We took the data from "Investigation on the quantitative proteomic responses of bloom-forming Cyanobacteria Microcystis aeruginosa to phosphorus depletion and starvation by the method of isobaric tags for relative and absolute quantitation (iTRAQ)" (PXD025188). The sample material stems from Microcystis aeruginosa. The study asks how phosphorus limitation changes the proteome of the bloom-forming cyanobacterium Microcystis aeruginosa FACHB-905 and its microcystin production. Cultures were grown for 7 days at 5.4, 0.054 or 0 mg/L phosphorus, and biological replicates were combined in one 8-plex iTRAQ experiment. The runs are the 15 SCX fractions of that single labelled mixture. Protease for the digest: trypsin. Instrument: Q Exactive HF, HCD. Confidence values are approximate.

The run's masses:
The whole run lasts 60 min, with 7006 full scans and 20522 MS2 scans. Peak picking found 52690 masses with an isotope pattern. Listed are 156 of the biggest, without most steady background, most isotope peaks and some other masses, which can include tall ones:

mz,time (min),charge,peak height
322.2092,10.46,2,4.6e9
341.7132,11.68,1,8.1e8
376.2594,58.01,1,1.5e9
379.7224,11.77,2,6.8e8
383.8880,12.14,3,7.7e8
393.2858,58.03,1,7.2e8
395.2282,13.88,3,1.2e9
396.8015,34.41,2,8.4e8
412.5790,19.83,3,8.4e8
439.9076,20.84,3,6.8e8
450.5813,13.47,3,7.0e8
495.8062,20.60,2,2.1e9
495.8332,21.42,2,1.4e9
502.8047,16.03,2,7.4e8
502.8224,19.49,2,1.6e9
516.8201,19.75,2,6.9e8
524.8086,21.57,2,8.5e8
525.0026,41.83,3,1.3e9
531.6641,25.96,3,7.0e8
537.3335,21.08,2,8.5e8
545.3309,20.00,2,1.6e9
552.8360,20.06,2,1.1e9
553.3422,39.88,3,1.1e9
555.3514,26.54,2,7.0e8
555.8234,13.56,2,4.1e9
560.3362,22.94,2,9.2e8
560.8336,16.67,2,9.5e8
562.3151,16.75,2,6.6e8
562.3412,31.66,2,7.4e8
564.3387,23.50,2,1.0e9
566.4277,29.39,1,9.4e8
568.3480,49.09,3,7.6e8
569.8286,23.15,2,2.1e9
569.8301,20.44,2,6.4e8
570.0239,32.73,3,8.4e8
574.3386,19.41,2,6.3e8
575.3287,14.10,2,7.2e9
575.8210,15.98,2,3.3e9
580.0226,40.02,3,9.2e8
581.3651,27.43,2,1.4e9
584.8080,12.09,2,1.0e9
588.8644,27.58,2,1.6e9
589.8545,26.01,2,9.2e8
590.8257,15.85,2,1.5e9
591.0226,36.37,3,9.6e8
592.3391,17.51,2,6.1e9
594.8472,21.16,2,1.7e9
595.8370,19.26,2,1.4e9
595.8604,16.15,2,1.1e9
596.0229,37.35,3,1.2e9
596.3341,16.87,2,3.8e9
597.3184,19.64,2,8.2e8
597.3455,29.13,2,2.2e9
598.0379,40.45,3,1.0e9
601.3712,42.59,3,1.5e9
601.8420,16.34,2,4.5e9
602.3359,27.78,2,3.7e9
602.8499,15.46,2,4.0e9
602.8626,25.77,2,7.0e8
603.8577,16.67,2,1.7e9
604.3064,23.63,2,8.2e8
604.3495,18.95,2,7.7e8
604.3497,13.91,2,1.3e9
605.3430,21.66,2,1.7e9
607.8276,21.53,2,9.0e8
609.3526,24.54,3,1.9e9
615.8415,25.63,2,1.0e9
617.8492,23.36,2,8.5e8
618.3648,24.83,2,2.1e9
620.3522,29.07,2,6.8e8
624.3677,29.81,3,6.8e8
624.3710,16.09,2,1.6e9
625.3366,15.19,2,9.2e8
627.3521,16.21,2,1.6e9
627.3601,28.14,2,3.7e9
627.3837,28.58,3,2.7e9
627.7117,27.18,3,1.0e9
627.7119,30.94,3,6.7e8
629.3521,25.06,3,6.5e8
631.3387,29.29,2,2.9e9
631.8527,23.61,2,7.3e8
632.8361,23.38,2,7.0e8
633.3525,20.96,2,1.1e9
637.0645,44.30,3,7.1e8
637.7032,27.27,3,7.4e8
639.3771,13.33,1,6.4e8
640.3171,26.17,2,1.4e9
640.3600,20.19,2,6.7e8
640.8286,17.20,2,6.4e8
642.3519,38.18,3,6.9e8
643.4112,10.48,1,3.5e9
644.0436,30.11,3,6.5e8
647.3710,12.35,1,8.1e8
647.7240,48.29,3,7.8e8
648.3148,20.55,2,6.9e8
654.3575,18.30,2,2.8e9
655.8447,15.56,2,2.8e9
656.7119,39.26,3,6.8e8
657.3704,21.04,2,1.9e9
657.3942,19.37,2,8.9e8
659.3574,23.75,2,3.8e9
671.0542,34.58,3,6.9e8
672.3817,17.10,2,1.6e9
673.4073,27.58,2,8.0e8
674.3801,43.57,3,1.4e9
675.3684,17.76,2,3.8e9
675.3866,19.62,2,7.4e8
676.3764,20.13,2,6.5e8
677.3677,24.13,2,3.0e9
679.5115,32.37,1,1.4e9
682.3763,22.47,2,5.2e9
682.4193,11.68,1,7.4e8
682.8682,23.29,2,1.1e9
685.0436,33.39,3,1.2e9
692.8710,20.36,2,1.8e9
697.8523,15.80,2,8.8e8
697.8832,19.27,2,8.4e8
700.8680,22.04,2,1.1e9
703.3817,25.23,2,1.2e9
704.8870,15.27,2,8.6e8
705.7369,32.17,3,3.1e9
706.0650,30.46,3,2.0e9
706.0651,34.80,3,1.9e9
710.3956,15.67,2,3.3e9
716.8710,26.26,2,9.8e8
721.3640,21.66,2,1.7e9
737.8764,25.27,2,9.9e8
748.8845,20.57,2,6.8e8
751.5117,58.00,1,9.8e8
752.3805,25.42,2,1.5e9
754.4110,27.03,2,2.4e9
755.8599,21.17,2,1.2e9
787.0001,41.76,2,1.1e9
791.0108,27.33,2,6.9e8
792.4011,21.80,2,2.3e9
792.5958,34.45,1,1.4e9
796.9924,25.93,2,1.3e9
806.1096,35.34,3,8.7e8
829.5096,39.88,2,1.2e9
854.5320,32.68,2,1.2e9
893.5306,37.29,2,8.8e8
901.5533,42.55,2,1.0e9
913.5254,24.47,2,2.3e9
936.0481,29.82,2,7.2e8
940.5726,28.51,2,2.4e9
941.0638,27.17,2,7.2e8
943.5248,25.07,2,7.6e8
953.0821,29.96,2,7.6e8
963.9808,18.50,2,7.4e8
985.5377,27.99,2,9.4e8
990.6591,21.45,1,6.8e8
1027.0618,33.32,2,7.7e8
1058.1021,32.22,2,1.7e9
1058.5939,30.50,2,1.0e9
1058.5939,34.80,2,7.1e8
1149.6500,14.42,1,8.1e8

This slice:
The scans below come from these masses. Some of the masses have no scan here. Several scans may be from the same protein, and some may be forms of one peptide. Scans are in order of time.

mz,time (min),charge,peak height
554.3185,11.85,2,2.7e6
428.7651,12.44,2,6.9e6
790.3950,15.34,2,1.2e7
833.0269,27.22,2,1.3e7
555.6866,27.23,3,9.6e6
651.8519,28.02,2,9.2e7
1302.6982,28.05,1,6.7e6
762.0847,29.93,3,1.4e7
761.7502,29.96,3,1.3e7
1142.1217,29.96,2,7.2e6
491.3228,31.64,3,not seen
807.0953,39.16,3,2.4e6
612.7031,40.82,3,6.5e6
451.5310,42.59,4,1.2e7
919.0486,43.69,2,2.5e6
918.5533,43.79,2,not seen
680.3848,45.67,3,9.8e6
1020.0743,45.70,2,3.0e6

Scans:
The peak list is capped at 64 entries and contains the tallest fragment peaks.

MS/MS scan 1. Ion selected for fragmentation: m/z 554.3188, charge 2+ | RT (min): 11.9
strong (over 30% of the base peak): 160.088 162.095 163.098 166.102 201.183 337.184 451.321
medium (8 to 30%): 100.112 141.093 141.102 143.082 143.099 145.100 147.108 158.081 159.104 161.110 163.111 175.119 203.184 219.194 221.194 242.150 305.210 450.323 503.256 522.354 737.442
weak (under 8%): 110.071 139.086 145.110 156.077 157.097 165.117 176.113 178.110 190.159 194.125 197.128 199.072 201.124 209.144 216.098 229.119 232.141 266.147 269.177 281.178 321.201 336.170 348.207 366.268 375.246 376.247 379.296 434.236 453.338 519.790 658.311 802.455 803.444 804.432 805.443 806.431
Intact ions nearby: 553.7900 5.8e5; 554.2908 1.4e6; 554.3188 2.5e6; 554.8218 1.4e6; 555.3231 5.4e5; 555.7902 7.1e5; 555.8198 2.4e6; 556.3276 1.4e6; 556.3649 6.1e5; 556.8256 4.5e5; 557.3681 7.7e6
Fragment annotation: 451.321 y1+ +K[iTRAQ8plex] | 522.354 y2+ +A | 737.442 y4+ +SQ | 143.082 b2+ +AA | 242.150 b3+ +V | 305.210 cleaved tag
Likeliest peptide: AAVESQAK[iTRAQ8plex]
Chance of being right: 0.70
Also possible: n/a

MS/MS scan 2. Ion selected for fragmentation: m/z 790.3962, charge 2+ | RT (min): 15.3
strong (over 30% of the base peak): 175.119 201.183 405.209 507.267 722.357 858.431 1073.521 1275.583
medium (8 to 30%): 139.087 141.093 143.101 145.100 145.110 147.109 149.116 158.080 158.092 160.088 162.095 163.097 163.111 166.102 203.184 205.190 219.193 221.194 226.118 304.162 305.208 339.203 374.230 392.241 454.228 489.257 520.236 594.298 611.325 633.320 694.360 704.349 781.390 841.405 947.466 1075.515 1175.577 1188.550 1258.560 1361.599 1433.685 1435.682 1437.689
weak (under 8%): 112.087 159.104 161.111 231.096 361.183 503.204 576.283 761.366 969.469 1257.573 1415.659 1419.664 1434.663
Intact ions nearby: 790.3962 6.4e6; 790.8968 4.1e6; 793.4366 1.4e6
Fragment annotation: 175.119 y1+ +R | 304.162 y2+ +E | 405.209 y3+ +T | 520.236 y4+ +D | 633.320 y5+ +I | 858.431 y7+ +PQ | 1073.521 y9+ +SQ | 1188.550 y10+ +D | 392.241 b1+ +[iTRAQ8plex]-S | 507.267 b2+ +D | 594.298 b3+ +S | 722.357 b4+ +Q | 947.466 b6+ +PQ | 1175.577 b8+ +ID | 158.092 y1-NH3+ | 503.204 y4-NH3+ | 841.405 y7-NH3+ | 969.469 y8-NH3+ | 489.257 b2-H2O+ | 704.349 b4-H2O+ | 781.390 prec-H2O++ | 226.118 internal QP | 231.096 internal TE | 339.203 internal PQI | 454.228 internal PQID | 112.087 Imm-R-NH3
Likeliest peptide: [iTRAQ8plex]-SDSQPQIDTER
Chance of being right: 0.99
Also possible: n/a

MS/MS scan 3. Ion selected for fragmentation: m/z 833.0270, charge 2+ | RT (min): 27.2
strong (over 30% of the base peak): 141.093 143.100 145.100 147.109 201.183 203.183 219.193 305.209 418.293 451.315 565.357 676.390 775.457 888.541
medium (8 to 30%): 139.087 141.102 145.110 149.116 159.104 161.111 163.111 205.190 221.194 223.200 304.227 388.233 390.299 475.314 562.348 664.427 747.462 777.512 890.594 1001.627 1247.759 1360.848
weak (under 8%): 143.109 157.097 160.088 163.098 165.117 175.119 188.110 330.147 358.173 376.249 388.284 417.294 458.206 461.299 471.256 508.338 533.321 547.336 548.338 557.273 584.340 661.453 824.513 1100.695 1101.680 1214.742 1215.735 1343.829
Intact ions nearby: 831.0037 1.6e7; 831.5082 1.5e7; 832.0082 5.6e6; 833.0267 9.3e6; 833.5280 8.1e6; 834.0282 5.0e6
Fragment annotation: 451.315 y1+ +K[iTRAQ8plex] | 565.357 y2+ +N | 664.427 y3+ +V | 777.512 y4+ +I | 890.594 y5+ +L | 1247.759 y9+ | 418.293 b1+ +[iTRAQ8plex]-I | 475.314 b2+ +G | 562.348 b3+ +S | 676.390 b4+ +N | 775.457 b5+ +V | 888.541 b6+ +L | 1001.627 b7+ +I | 1100.695 b8+ +V | 1214.742 b9+ +N | 548.338 y2-NH3+ | 390.299 a1+ | 747.462 a5+ | 824.513 prec-NH3++ | 358.173 internal GSNV | 305.209 cleaved tag | 1215.735 b9+ 13C
Likeliest peptide: [iTRAQ8plex]-IGSNVLIVNK[iTRAQ8plex]
Chance of being right: 0.99
Also possible: n/a

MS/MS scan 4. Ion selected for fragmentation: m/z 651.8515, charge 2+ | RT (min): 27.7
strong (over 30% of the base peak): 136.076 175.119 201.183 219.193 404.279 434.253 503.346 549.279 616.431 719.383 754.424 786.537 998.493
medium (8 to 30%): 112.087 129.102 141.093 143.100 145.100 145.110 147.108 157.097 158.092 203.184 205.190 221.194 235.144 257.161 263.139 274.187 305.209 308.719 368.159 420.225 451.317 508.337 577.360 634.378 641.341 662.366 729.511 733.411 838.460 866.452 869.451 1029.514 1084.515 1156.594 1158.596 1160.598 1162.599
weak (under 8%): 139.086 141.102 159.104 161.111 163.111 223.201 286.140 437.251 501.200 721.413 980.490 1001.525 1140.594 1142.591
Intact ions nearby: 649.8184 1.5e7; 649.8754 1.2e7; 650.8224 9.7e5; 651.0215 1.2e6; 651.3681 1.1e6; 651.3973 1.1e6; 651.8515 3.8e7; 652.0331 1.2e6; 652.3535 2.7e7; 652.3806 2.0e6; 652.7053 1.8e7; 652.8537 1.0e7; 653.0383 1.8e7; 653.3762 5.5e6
Fragment annotation: 175.119 y1+ +R | 274.187 y2+ +V | 437.251 y3+ +Y | 641.341 y5+ +GF | 754.424 y6+ +L | 869.451 y7+ +D | 434.253 b1+ +[iTRAQ8plex]-E | 549.279 b2+ +D | 662.366 b3+ +L | 719.383 b4+ +G | 866.452 b5+ +F | 1029.514 b6+ +Y | 158.092 y1-NH3+ | 257.161 y2-NH3+ | 420.225 y3-NH3+ | 838.460 a5+ | 1001.525 a6+ | 235.144 internal YV-CO | 263.139 internal YV | 286.140 internal DLG | 368.159 internal GFY | 112.087 Imm-R-NH3 | 136.076 Imm-Y
Likeliest peptide: [iTRAQ8plex]-EDLGFYVR
Chance of being right: 0.99
Also possible: n/a

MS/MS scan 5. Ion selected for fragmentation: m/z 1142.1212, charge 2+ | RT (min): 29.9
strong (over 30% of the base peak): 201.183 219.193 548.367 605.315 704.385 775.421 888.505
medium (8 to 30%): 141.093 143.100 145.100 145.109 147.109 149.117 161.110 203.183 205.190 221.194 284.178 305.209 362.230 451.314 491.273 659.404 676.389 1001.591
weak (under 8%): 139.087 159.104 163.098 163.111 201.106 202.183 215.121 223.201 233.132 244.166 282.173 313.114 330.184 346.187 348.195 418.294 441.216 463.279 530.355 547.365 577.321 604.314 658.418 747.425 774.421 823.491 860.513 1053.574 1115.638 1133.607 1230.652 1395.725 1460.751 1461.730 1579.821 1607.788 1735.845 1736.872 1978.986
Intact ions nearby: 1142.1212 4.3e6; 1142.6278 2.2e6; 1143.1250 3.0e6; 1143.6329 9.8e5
Fragment annotation: 451.314 y1+ +K[iTRAQ8plex] | 548.367 y2+ +P | 823.491 y4+ +FQ | 1053.574 y6+ +TE | 1395.725 y9+ +LND | 362.230 b1+ +[iTRAQ8plex]-G | 491.273 b2+ +E | 605.315 b3+ +N | 704.385 b4+ +V | 775.421 b5+ +A | 888.505 b6+ +I | 1001.591 b7+ +L | 1115.638 b8+ +N | 1230.652 b9+ +D | 1460.751 b11+ +TE | 1607.788 b12+ +F | 1735.845 b13+ +Q | 530.355 y2-H2O+ | 658.418 y3-H2O+ | 659.404 y3-NH3+ | 463.279 a2+ | 577.321 a3+ | 676.389 a4+ | 747.425 a5+ | 860.513 a6+ | 1579.821 a12+ | 1133.607 prec-NH3++ | 305.209 cleaved tag
Likeliest peptide: [iTRAQ8plex]-GENVAILNDTEFQPK[iTRAQ8plex]
Chance of being right: 0.99
Also possible: n/a

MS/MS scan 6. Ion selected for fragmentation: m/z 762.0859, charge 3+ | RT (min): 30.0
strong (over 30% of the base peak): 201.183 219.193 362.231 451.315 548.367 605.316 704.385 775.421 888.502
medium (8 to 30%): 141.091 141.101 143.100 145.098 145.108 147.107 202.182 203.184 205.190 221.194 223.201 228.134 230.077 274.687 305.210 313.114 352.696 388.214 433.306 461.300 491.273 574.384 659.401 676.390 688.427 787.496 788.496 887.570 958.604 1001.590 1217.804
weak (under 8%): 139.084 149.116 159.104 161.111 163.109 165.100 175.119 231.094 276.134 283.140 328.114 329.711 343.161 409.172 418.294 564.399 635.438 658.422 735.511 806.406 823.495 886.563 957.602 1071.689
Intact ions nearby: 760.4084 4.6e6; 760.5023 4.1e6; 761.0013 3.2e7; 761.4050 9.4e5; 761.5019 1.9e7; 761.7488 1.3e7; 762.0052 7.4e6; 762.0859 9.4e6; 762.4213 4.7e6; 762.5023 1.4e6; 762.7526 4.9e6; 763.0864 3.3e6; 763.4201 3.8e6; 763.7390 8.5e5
Fragment annotation: 451.315 y1+ +K[iTRAQ8plex] | 548.367 y2+ +P | 274.687 y2++ | 823.495 y4+ +FQ | 362.231 b1+ +[iTRAQ8plex]-G | 491.273 b2+ +E | 605.316 b3+ +N | 704.385 b4+ +V | 775.421 b5+ +A | 888.502 b6+ +I | 1001.590 b7+ +L | 433.306 y1-H2O+ | 659.401 y3-NH3+ | 676.390 a4+ | 228.134 internal LN | 230.077 internal ND | 231.094 internal TE | 276.134 internal FQ | 343.161 internal ENV | 305.210 cleaved tag
Likeliest peptide: [iTRAQ8plex]-GENVAILNDTEFQPK[iTRAQ8plex] at M+1
Chance of being right: 0.98
Also possible: n/a

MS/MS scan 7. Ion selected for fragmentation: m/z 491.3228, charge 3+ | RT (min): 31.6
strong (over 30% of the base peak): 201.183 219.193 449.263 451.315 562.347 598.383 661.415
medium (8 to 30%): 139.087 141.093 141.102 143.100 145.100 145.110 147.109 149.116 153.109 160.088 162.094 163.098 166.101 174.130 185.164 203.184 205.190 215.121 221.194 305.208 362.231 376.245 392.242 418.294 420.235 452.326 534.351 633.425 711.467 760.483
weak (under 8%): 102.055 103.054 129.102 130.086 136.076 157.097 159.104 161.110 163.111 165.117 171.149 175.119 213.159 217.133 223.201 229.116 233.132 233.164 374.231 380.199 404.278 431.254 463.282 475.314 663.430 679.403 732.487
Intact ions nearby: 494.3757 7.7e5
Fragment annotation: 451.315 y1+ +K[iTRAQ8plex] | 598.383 y2+ +F | 711.467 y3+ +I | 392.242 b1+ +[iTRAQ8plex]-S | 449.263 b2+ +G | 562.347 b3+ +I | 661.415 b4+ +V | 760.483 b5+ +V | 431.254 b2-H2O+ | 534.351 a3+ | 732.487 a5+ | 185.164 internal IV-CO | 213.159 internal IV | 305.208 cleaved tag
Likeliest peptide: [iTRAQ8plex]-SGIVVIFK[iTRAQ8plex] at M+1
Chance of being right: 0.99
Also possible: n/a

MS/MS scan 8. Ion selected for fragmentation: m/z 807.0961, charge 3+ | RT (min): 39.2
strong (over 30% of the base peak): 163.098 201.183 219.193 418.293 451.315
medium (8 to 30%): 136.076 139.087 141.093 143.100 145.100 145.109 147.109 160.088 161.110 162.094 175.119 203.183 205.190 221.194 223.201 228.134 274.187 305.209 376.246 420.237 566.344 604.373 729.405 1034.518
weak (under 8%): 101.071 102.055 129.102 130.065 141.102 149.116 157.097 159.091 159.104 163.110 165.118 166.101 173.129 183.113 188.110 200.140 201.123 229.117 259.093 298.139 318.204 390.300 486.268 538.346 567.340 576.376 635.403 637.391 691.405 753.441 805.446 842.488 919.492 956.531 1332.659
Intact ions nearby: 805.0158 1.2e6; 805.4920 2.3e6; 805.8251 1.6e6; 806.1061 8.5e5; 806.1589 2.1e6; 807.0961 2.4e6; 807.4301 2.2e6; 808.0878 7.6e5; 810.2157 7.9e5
Fragment annotation: 451.315 y1+ +K[iTRAQ8plex] | 566.344 y2+ +D | 729.405 y3+ +Y | 842.488 y4+ +L | 956.531 y5+ +N | 418.293 b1+ +[iTRAQ8plex]-L | 604.373 b2+ +W | 691.405 b3+ +S | 805.446 b4+ +N | 919.492 b5+ +N | 1034.518 b6+ +D | 390.300 a1+ | 576.376 a2+ | 136.076 Imm-Y | 159.091 Imm-W | 305.209 cleaved tag
Likeliest peptide: [iTRAQ8plex]-LWSNNDLDSLNLYDK[iTRAQ8plex] at M+1
Chance of being right: 0.99
Also possible: n/a

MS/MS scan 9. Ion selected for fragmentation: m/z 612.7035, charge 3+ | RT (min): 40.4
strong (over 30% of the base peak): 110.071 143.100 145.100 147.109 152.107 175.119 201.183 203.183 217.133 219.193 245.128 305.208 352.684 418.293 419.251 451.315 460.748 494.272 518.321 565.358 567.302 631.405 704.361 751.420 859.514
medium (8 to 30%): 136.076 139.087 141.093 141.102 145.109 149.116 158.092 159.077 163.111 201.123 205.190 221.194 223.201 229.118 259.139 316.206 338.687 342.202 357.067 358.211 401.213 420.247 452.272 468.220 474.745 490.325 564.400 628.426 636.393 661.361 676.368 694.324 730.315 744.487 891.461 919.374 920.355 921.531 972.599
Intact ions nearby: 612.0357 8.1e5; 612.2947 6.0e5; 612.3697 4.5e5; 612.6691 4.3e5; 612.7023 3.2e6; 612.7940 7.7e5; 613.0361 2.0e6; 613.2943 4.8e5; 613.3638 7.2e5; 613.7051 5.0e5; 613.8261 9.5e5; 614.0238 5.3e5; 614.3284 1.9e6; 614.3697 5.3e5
Fragment annotation: 451.315 y1+ +K[iTRAQ8plex] | 565.358 y2+ +N | 636.393 y3+ +A | 751.420 y4+ +D | 419.251 b1+ +[iTRAQ8plex]-N | 518.321 b2+ +V | 631.405 b3+ +L | 744.487 b4+ +I | 859.514 b5+ +D | 972.599 b6+ +L | 490.325 a2+ | 342.202 internal LID | 305.208 cleaved tag
Likeliest peptide: [iTRAQ8plex]-NVLIDLLDANK[iTRAQ8plex]
Chance of being right: 0.99
Also possible: n/a

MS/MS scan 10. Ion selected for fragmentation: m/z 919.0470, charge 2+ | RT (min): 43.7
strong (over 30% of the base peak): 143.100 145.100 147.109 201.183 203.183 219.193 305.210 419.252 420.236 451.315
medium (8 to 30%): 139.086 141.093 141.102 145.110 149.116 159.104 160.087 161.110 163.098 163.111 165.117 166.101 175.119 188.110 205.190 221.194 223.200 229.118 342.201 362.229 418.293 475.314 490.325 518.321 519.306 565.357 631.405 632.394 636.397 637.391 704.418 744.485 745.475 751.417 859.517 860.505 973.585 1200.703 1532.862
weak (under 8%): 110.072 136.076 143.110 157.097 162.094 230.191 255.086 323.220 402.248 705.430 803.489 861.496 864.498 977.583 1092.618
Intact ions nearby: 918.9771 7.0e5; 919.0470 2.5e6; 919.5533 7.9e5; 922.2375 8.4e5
Relative to scan 9, this peptide measures about 0.99 Da heavier. Shared peaks include that scan's y1+, y2+, y3+ and y4+. Shifted by that mass: that scan's b1+ to 420.236, b2+ to 519.306, b3+ to 632.394, b4+ to 745.475, b5+ to 860.505.
Fragment annotation: 451.315 y1+ +K[iTRAQ8plex] | 565.357 y2+ +N | 636.397 y3+ +A | 751.417 y4+ +D | 864.498 y5+ +L | 977.583 y6+ +L | 1092.618 y7+ +D | 420.236 b1+ +[iTRAQ8plex]-N[Deamidated] | 519.306 b2+ +V | 632.394 b3+ +L | 745.475 b4+ +I | 860.505 b5+ +D | 973.585 b6+ +L | 342.201 internal LID | 305.210 cleaved tag
Likeliest peptide: [iTRAQ8plex]-N[Deamidated]VLIDLLDANK[iTRAQ8plex]
Chance of being right: 0.85
Also possible: [iTRAQ8plex]-NVLIDLLDANK[iTRAQ8plex] at M+1 (confidence 0.10)

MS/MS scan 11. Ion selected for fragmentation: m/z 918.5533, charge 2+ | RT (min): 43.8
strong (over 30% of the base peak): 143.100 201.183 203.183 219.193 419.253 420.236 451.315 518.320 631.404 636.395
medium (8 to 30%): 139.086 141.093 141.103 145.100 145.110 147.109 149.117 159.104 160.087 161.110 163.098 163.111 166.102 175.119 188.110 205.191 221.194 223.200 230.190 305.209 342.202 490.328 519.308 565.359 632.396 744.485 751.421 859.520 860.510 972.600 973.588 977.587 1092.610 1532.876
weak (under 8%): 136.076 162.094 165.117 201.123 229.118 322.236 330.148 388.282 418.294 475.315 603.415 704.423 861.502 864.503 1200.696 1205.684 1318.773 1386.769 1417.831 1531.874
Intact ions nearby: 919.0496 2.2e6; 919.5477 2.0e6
The same neutral mass as scan 9, in a different charge state, but 3 min later. Shared peaks include scan 9's b3+, b4+, b5+, b6+, y1+, y2+, y3+ and y4+.
Fragment annotation: 451.315 y1+ +K[iTRAQ8plex] | 565.359 y2+ +N | 636.395 y3+ +A | 751.421 y4+ +D | 864.503 y5+ +L | 977.587 y6+ +L | 1092.610 y7+ +D | 1205.684 y8+ +I | 1318.773 y9+ +L | 1417.831 y10+ +V | 419.253 b1+ +[iTRAQ8plex]-N | 518.320 b2+ +V | 631.404 b3+ +L | 744.485 b4+ +I | 859.520 b5+ +D | 972.600 b6+ +L | 1200.696 b8+ +LD | 490.328 a2+ | 603.415 a3+ | 342.202 internal LID | 305.209 cleaved tag
Likeliest peptide: [iTRAQ8plex]-NVLIDLLDANK[iTRAQ8plex]
Chance of being right: 0.99
Also possible: n/a

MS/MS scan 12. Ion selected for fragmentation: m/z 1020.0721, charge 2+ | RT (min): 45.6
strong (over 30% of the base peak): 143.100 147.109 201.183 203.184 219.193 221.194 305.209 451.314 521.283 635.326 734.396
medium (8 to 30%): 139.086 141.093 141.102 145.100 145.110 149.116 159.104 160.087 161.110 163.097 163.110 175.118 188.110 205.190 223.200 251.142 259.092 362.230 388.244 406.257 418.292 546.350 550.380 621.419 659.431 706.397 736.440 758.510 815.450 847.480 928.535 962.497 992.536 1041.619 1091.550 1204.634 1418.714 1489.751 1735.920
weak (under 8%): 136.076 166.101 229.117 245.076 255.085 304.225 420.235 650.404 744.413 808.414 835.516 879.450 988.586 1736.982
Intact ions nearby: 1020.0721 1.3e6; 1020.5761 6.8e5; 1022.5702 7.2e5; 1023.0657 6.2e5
Fragment annotation: 451.314 y1+ +K[iTRAQ8plex] | 550.380 y2+ +V | 621.419 y3+ +A | 736.440 y4+ +D | 835.516 y5+ +V | 406.257 b1+ +[iTRAQ8plex]-T | 521.283 b2+ +D | 635.326 b3+ +N | 734.396 b4+ +V | 847.480 b5+ +I | 962.497 b6+ +D | 1091.550 b7+ +E | 1204.634 b8+ +L | 1418.714 b10+ +VD | 1489.751 b11+ +A | 706.397 a4+ | 305.209 cleaved tag
Likeliest peptide: [iTRAQ8plex]-TDNVIDELVDAVK[iTRAQ8plex]
Chance of being right: 0.99
Also possible: n/a

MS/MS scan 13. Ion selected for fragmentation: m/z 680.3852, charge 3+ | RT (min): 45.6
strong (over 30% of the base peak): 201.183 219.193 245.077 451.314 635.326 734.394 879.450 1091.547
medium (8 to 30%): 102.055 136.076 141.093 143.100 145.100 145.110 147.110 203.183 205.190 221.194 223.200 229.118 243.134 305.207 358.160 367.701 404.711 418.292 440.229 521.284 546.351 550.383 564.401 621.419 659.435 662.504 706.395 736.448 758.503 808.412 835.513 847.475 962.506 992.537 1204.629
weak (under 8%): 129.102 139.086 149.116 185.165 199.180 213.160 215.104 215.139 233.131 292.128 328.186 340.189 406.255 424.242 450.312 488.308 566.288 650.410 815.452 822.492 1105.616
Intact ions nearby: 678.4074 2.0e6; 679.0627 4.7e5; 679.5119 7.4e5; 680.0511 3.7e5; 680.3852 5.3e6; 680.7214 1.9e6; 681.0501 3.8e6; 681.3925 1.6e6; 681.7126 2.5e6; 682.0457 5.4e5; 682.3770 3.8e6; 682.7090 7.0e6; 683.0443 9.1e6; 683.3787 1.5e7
Same neutral mass as scan 12, at another charge and at about the same time. The peaks in common include that scan's b6+, b7+, b8+, y1+, y2+, y3+, y4+ and y5+.
Fragment annotation: 451.314 y1+ +K[iTRAQ8plex] | 550.383 y2+ +V | 621.419 y3+ +A | 736.448 y4+ +D | 835.513 y5+ +V | 406.255 b1+ +[iTRAQ8plex]-T | 521.284 b2+ +D | 635.326 b3+ +N | 734.394 b4+ +V | 847.475 b5+ +I | 962.506 b6+ +D | 1091.547 b7+ +E | 1204.629 b8+ +L | 706.395 a4+ | 328.186 internal VID | 358.160 internal IDE | 102.055 Imm-E
Likeliest peptide: [iTRAQ8plex]-TDNVIDELVDAVK[iTRAQ8plex]
Chance of being right: 0.99
Also possible: n/a

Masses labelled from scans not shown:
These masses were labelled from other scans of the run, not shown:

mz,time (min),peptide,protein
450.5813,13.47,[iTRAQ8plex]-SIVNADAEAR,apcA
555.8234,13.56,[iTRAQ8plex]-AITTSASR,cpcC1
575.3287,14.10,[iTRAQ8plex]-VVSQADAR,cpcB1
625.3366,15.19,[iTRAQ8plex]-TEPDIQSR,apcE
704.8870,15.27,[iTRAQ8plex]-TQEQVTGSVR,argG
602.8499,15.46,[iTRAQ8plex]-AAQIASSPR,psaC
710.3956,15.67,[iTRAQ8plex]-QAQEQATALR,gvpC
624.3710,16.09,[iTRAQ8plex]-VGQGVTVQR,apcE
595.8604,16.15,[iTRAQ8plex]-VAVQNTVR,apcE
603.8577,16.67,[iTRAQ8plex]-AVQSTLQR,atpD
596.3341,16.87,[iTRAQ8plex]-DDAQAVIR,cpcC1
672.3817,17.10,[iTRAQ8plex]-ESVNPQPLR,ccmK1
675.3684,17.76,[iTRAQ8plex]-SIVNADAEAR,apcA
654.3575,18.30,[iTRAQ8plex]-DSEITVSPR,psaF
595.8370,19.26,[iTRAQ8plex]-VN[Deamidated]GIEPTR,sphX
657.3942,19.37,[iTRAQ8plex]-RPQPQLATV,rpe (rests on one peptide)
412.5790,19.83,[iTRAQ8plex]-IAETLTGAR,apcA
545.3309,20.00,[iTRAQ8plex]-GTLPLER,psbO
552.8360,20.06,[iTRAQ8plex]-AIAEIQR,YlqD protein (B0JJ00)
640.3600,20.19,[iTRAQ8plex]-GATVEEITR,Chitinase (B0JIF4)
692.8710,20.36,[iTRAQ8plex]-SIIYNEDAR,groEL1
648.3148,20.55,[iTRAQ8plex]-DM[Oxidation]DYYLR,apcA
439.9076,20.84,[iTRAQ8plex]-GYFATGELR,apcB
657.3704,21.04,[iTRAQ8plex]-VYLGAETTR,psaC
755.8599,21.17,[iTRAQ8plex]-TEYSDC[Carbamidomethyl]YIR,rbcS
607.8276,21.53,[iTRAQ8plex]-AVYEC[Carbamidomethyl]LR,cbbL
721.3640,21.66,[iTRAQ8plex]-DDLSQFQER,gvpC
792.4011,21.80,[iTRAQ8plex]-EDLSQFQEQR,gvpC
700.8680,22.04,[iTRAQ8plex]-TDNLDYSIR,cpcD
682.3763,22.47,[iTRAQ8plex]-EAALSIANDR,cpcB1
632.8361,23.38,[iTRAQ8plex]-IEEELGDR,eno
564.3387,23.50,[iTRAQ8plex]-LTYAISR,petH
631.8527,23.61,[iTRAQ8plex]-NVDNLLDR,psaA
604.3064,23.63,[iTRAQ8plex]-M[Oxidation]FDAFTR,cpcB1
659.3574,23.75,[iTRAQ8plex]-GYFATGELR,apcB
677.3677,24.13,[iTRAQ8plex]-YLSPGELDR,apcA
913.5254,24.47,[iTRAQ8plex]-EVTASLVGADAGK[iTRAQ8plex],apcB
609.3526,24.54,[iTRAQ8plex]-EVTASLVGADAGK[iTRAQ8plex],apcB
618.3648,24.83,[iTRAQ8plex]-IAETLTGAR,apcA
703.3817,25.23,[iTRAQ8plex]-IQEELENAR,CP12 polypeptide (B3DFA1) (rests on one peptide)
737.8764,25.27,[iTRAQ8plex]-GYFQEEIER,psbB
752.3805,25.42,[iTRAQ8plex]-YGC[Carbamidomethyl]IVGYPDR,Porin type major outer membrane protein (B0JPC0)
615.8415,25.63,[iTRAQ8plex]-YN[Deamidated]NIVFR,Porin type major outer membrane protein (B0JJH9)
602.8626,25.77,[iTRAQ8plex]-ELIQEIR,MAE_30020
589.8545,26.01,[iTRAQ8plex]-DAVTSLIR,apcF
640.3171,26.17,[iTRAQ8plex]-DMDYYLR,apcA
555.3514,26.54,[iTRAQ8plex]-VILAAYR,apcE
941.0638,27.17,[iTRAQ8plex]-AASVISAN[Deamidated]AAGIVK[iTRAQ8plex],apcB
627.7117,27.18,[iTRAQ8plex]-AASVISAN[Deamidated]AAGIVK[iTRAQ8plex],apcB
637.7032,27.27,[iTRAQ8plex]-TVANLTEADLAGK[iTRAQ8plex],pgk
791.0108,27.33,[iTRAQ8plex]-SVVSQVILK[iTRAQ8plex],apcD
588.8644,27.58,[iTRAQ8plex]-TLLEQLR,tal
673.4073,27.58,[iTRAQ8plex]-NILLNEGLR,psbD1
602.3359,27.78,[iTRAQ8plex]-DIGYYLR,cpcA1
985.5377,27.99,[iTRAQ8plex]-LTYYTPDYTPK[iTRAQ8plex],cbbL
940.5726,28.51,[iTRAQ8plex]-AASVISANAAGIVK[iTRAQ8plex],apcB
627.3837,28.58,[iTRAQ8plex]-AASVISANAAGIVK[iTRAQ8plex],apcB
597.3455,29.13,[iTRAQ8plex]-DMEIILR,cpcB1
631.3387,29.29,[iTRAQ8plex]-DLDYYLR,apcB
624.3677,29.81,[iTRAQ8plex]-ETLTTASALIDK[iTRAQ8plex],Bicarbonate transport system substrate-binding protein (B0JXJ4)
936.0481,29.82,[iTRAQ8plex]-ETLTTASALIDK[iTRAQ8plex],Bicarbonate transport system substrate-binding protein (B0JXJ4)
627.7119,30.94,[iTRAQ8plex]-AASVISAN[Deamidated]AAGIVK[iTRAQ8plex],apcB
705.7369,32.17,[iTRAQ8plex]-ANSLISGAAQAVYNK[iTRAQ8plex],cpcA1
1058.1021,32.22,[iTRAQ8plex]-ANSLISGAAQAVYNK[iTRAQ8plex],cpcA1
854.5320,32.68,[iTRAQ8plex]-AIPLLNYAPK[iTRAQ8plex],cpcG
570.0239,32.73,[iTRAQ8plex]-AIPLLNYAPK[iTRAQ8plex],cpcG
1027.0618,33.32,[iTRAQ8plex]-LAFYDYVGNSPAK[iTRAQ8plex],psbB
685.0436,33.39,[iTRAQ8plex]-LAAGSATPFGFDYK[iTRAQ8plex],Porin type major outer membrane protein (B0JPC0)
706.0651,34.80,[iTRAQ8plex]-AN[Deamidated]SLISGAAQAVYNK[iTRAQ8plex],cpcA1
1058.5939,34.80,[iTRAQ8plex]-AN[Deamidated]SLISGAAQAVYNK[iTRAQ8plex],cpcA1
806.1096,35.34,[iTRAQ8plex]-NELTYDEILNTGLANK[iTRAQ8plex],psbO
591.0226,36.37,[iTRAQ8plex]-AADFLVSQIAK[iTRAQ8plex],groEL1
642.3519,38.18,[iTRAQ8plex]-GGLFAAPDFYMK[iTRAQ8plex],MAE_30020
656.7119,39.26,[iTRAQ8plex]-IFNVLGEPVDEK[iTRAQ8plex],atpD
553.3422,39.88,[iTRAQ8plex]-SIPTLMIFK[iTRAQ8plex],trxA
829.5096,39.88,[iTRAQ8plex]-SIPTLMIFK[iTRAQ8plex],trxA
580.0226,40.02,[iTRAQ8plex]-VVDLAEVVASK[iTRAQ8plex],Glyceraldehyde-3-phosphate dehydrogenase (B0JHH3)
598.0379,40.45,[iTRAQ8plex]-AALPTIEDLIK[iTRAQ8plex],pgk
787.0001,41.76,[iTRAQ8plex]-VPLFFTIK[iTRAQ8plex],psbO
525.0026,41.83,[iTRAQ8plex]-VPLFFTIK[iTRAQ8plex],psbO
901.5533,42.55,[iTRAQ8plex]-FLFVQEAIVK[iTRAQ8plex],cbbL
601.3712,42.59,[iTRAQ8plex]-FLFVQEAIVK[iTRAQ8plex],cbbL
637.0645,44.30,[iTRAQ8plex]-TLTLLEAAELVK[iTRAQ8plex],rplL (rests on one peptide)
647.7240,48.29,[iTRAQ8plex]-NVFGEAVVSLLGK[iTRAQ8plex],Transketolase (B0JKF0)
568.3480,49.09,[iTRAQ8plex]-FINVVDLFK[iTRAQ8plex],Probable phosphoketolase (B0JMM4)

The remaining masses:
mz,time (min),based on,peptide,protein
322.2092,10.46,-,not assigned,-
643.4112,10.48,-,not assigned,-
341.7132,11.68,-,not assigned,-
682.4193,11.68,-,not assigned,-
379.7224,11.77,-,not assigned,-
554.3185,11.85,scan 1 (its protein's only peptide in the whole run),AAVESQAK[iTRAQ8plex] (uncertain),"psb27, if the peptide is right (rests on one peptide)"
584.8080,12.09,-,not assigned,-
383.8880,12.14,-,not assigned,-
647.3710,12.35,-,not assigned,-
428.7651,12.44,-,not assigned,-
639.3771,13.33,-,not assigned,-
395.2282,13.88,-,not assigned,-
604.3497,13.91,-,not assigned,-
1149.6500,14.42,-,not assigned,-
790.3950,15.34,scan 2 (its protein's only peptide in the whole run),[iTRAQ8plex]-SDSQPQIDTER,Putative sensor protein (B0JHT5) (rests on one peptide)
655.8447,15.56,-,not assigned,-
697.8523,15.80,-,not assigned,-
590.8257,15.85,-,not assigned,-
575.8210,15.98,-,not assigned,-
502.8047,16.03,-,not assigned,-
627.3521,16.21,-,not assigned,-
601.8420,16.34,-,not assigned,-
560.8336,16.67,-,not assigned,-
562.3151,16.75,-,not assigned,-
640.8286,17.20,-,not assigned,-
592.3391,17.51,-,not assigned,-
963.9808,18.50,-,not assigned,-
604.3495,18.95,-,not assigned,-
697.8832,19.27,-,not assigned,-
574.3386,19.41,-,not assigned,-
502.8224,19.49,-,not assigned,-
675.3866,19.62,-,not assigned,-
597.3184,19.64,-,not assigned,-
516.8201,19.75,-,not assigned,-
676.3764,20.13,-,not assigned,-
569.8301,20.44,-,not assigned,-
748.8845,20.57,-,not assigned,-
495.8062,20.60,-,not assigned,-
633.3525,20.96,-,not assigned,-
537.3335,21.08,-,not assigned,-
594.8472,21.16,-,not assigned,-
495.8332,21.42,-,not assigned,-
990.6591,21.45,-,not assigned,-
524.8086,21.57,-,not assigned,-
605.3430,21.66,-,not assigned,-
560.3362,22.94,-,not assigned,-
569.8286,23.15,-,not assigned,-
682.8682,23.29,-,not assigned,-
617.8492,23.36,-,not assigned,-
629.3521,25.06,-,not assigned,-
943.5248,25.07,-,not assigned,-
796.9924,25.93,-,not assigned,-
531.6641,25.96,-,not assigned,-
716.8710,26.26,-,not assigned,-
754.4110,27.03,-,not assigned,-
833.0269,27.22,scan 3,[iTRAQ8plex]-IGSNVLIVNK[iTRAQ8plex],glgC
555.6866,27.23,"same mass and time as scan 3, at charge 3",[iTRAQ8plex]-IGSNVLIVNK[iTRAQ8plex],glgC
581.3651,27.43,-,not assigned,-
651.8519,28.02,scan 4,[iTRAQ8plex]-EDLGFYVR,glgC
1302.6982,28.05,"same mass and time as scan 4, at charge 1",[iTRAQ8plex]-EDLGFYVR,glgC
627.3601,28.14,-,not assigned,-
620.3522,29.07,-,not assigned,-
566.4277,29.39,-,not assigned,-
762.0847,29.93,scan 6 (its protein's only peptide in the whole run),[iTRAQ8plex]-GENVAILNDTEFQPK[iTRAQ8plex] at M+1,DUF3782 domain-containing protein (B0JM75) (rests on one peptide)
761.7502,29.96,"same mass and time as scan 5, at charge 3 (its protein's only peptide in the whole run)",[iTRAQ8plex]-GENVAILNDTEFQPK[iTRAQ8plex],DUF3782 domain-containing protein (B0JM75) (rests on one peptide)
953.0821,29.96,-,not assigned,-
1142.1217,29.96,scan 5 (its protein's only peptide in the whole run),[iTRAQ8plex]-GENVAILNDTEFQPK[iTRAQ8plex],DUF3782 domain-containing protein (B0JM75) (rests on one peptide)
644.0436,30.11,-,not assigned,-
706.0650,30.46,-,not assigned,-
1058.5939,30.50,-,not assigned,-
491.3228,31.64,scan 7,[iTRAQ8plex]-SGIVVIFK[iTRAQ8plex] at M+1,glgC
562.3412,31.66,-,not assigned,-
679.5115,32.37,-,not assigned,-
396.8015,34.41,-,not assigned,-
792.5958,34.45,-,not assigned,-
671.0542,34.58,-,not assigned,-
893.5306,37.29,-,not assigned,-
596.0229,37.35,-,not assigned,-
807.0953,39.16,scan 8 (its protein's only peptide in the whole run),[iTRAQ8plex]-LWSNNDLDSLNLYDK[iTRAQ8plex] at M+1,cysH (rests on one peptide)
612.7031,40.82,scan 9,[iTRAQ8plex]-NVLIDLLDANK[iTRAQ8plex],glgC
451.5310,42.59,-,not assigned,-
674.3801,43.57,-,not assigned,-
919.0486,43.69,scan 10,[iTRAQ8plex]-N[Deamidated]VLIDLLDANK[iTRAQ8plex],glgC
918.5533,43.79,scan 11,[iTRAQ8plex]-NVLIDLLDANK[iTRAQ8plex],glgC
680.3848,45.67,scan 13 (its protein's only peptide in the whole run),[iTRAQ8plex]-TDNVIDELVDAVK[iTRAQ8plex],dacA (rests on one peptide)
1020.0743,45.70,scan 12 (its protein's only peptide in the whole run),[iTRAQ8plex]-TDNVIDELVDAVK[iTRAQ8plex],dacA (rests on one peptide)
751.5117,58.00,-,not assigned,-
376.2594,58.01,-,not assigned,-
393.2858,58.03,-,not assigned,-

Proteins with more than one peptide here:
- Scans 3, 4, 7, 9, 10 and 11: 4 peptides of Glucose-1-phosphate adenylyltransferase (glgC, B0JJI5). These scans cover residues 218-228, 386-395 and 404-419 of its 429 residues.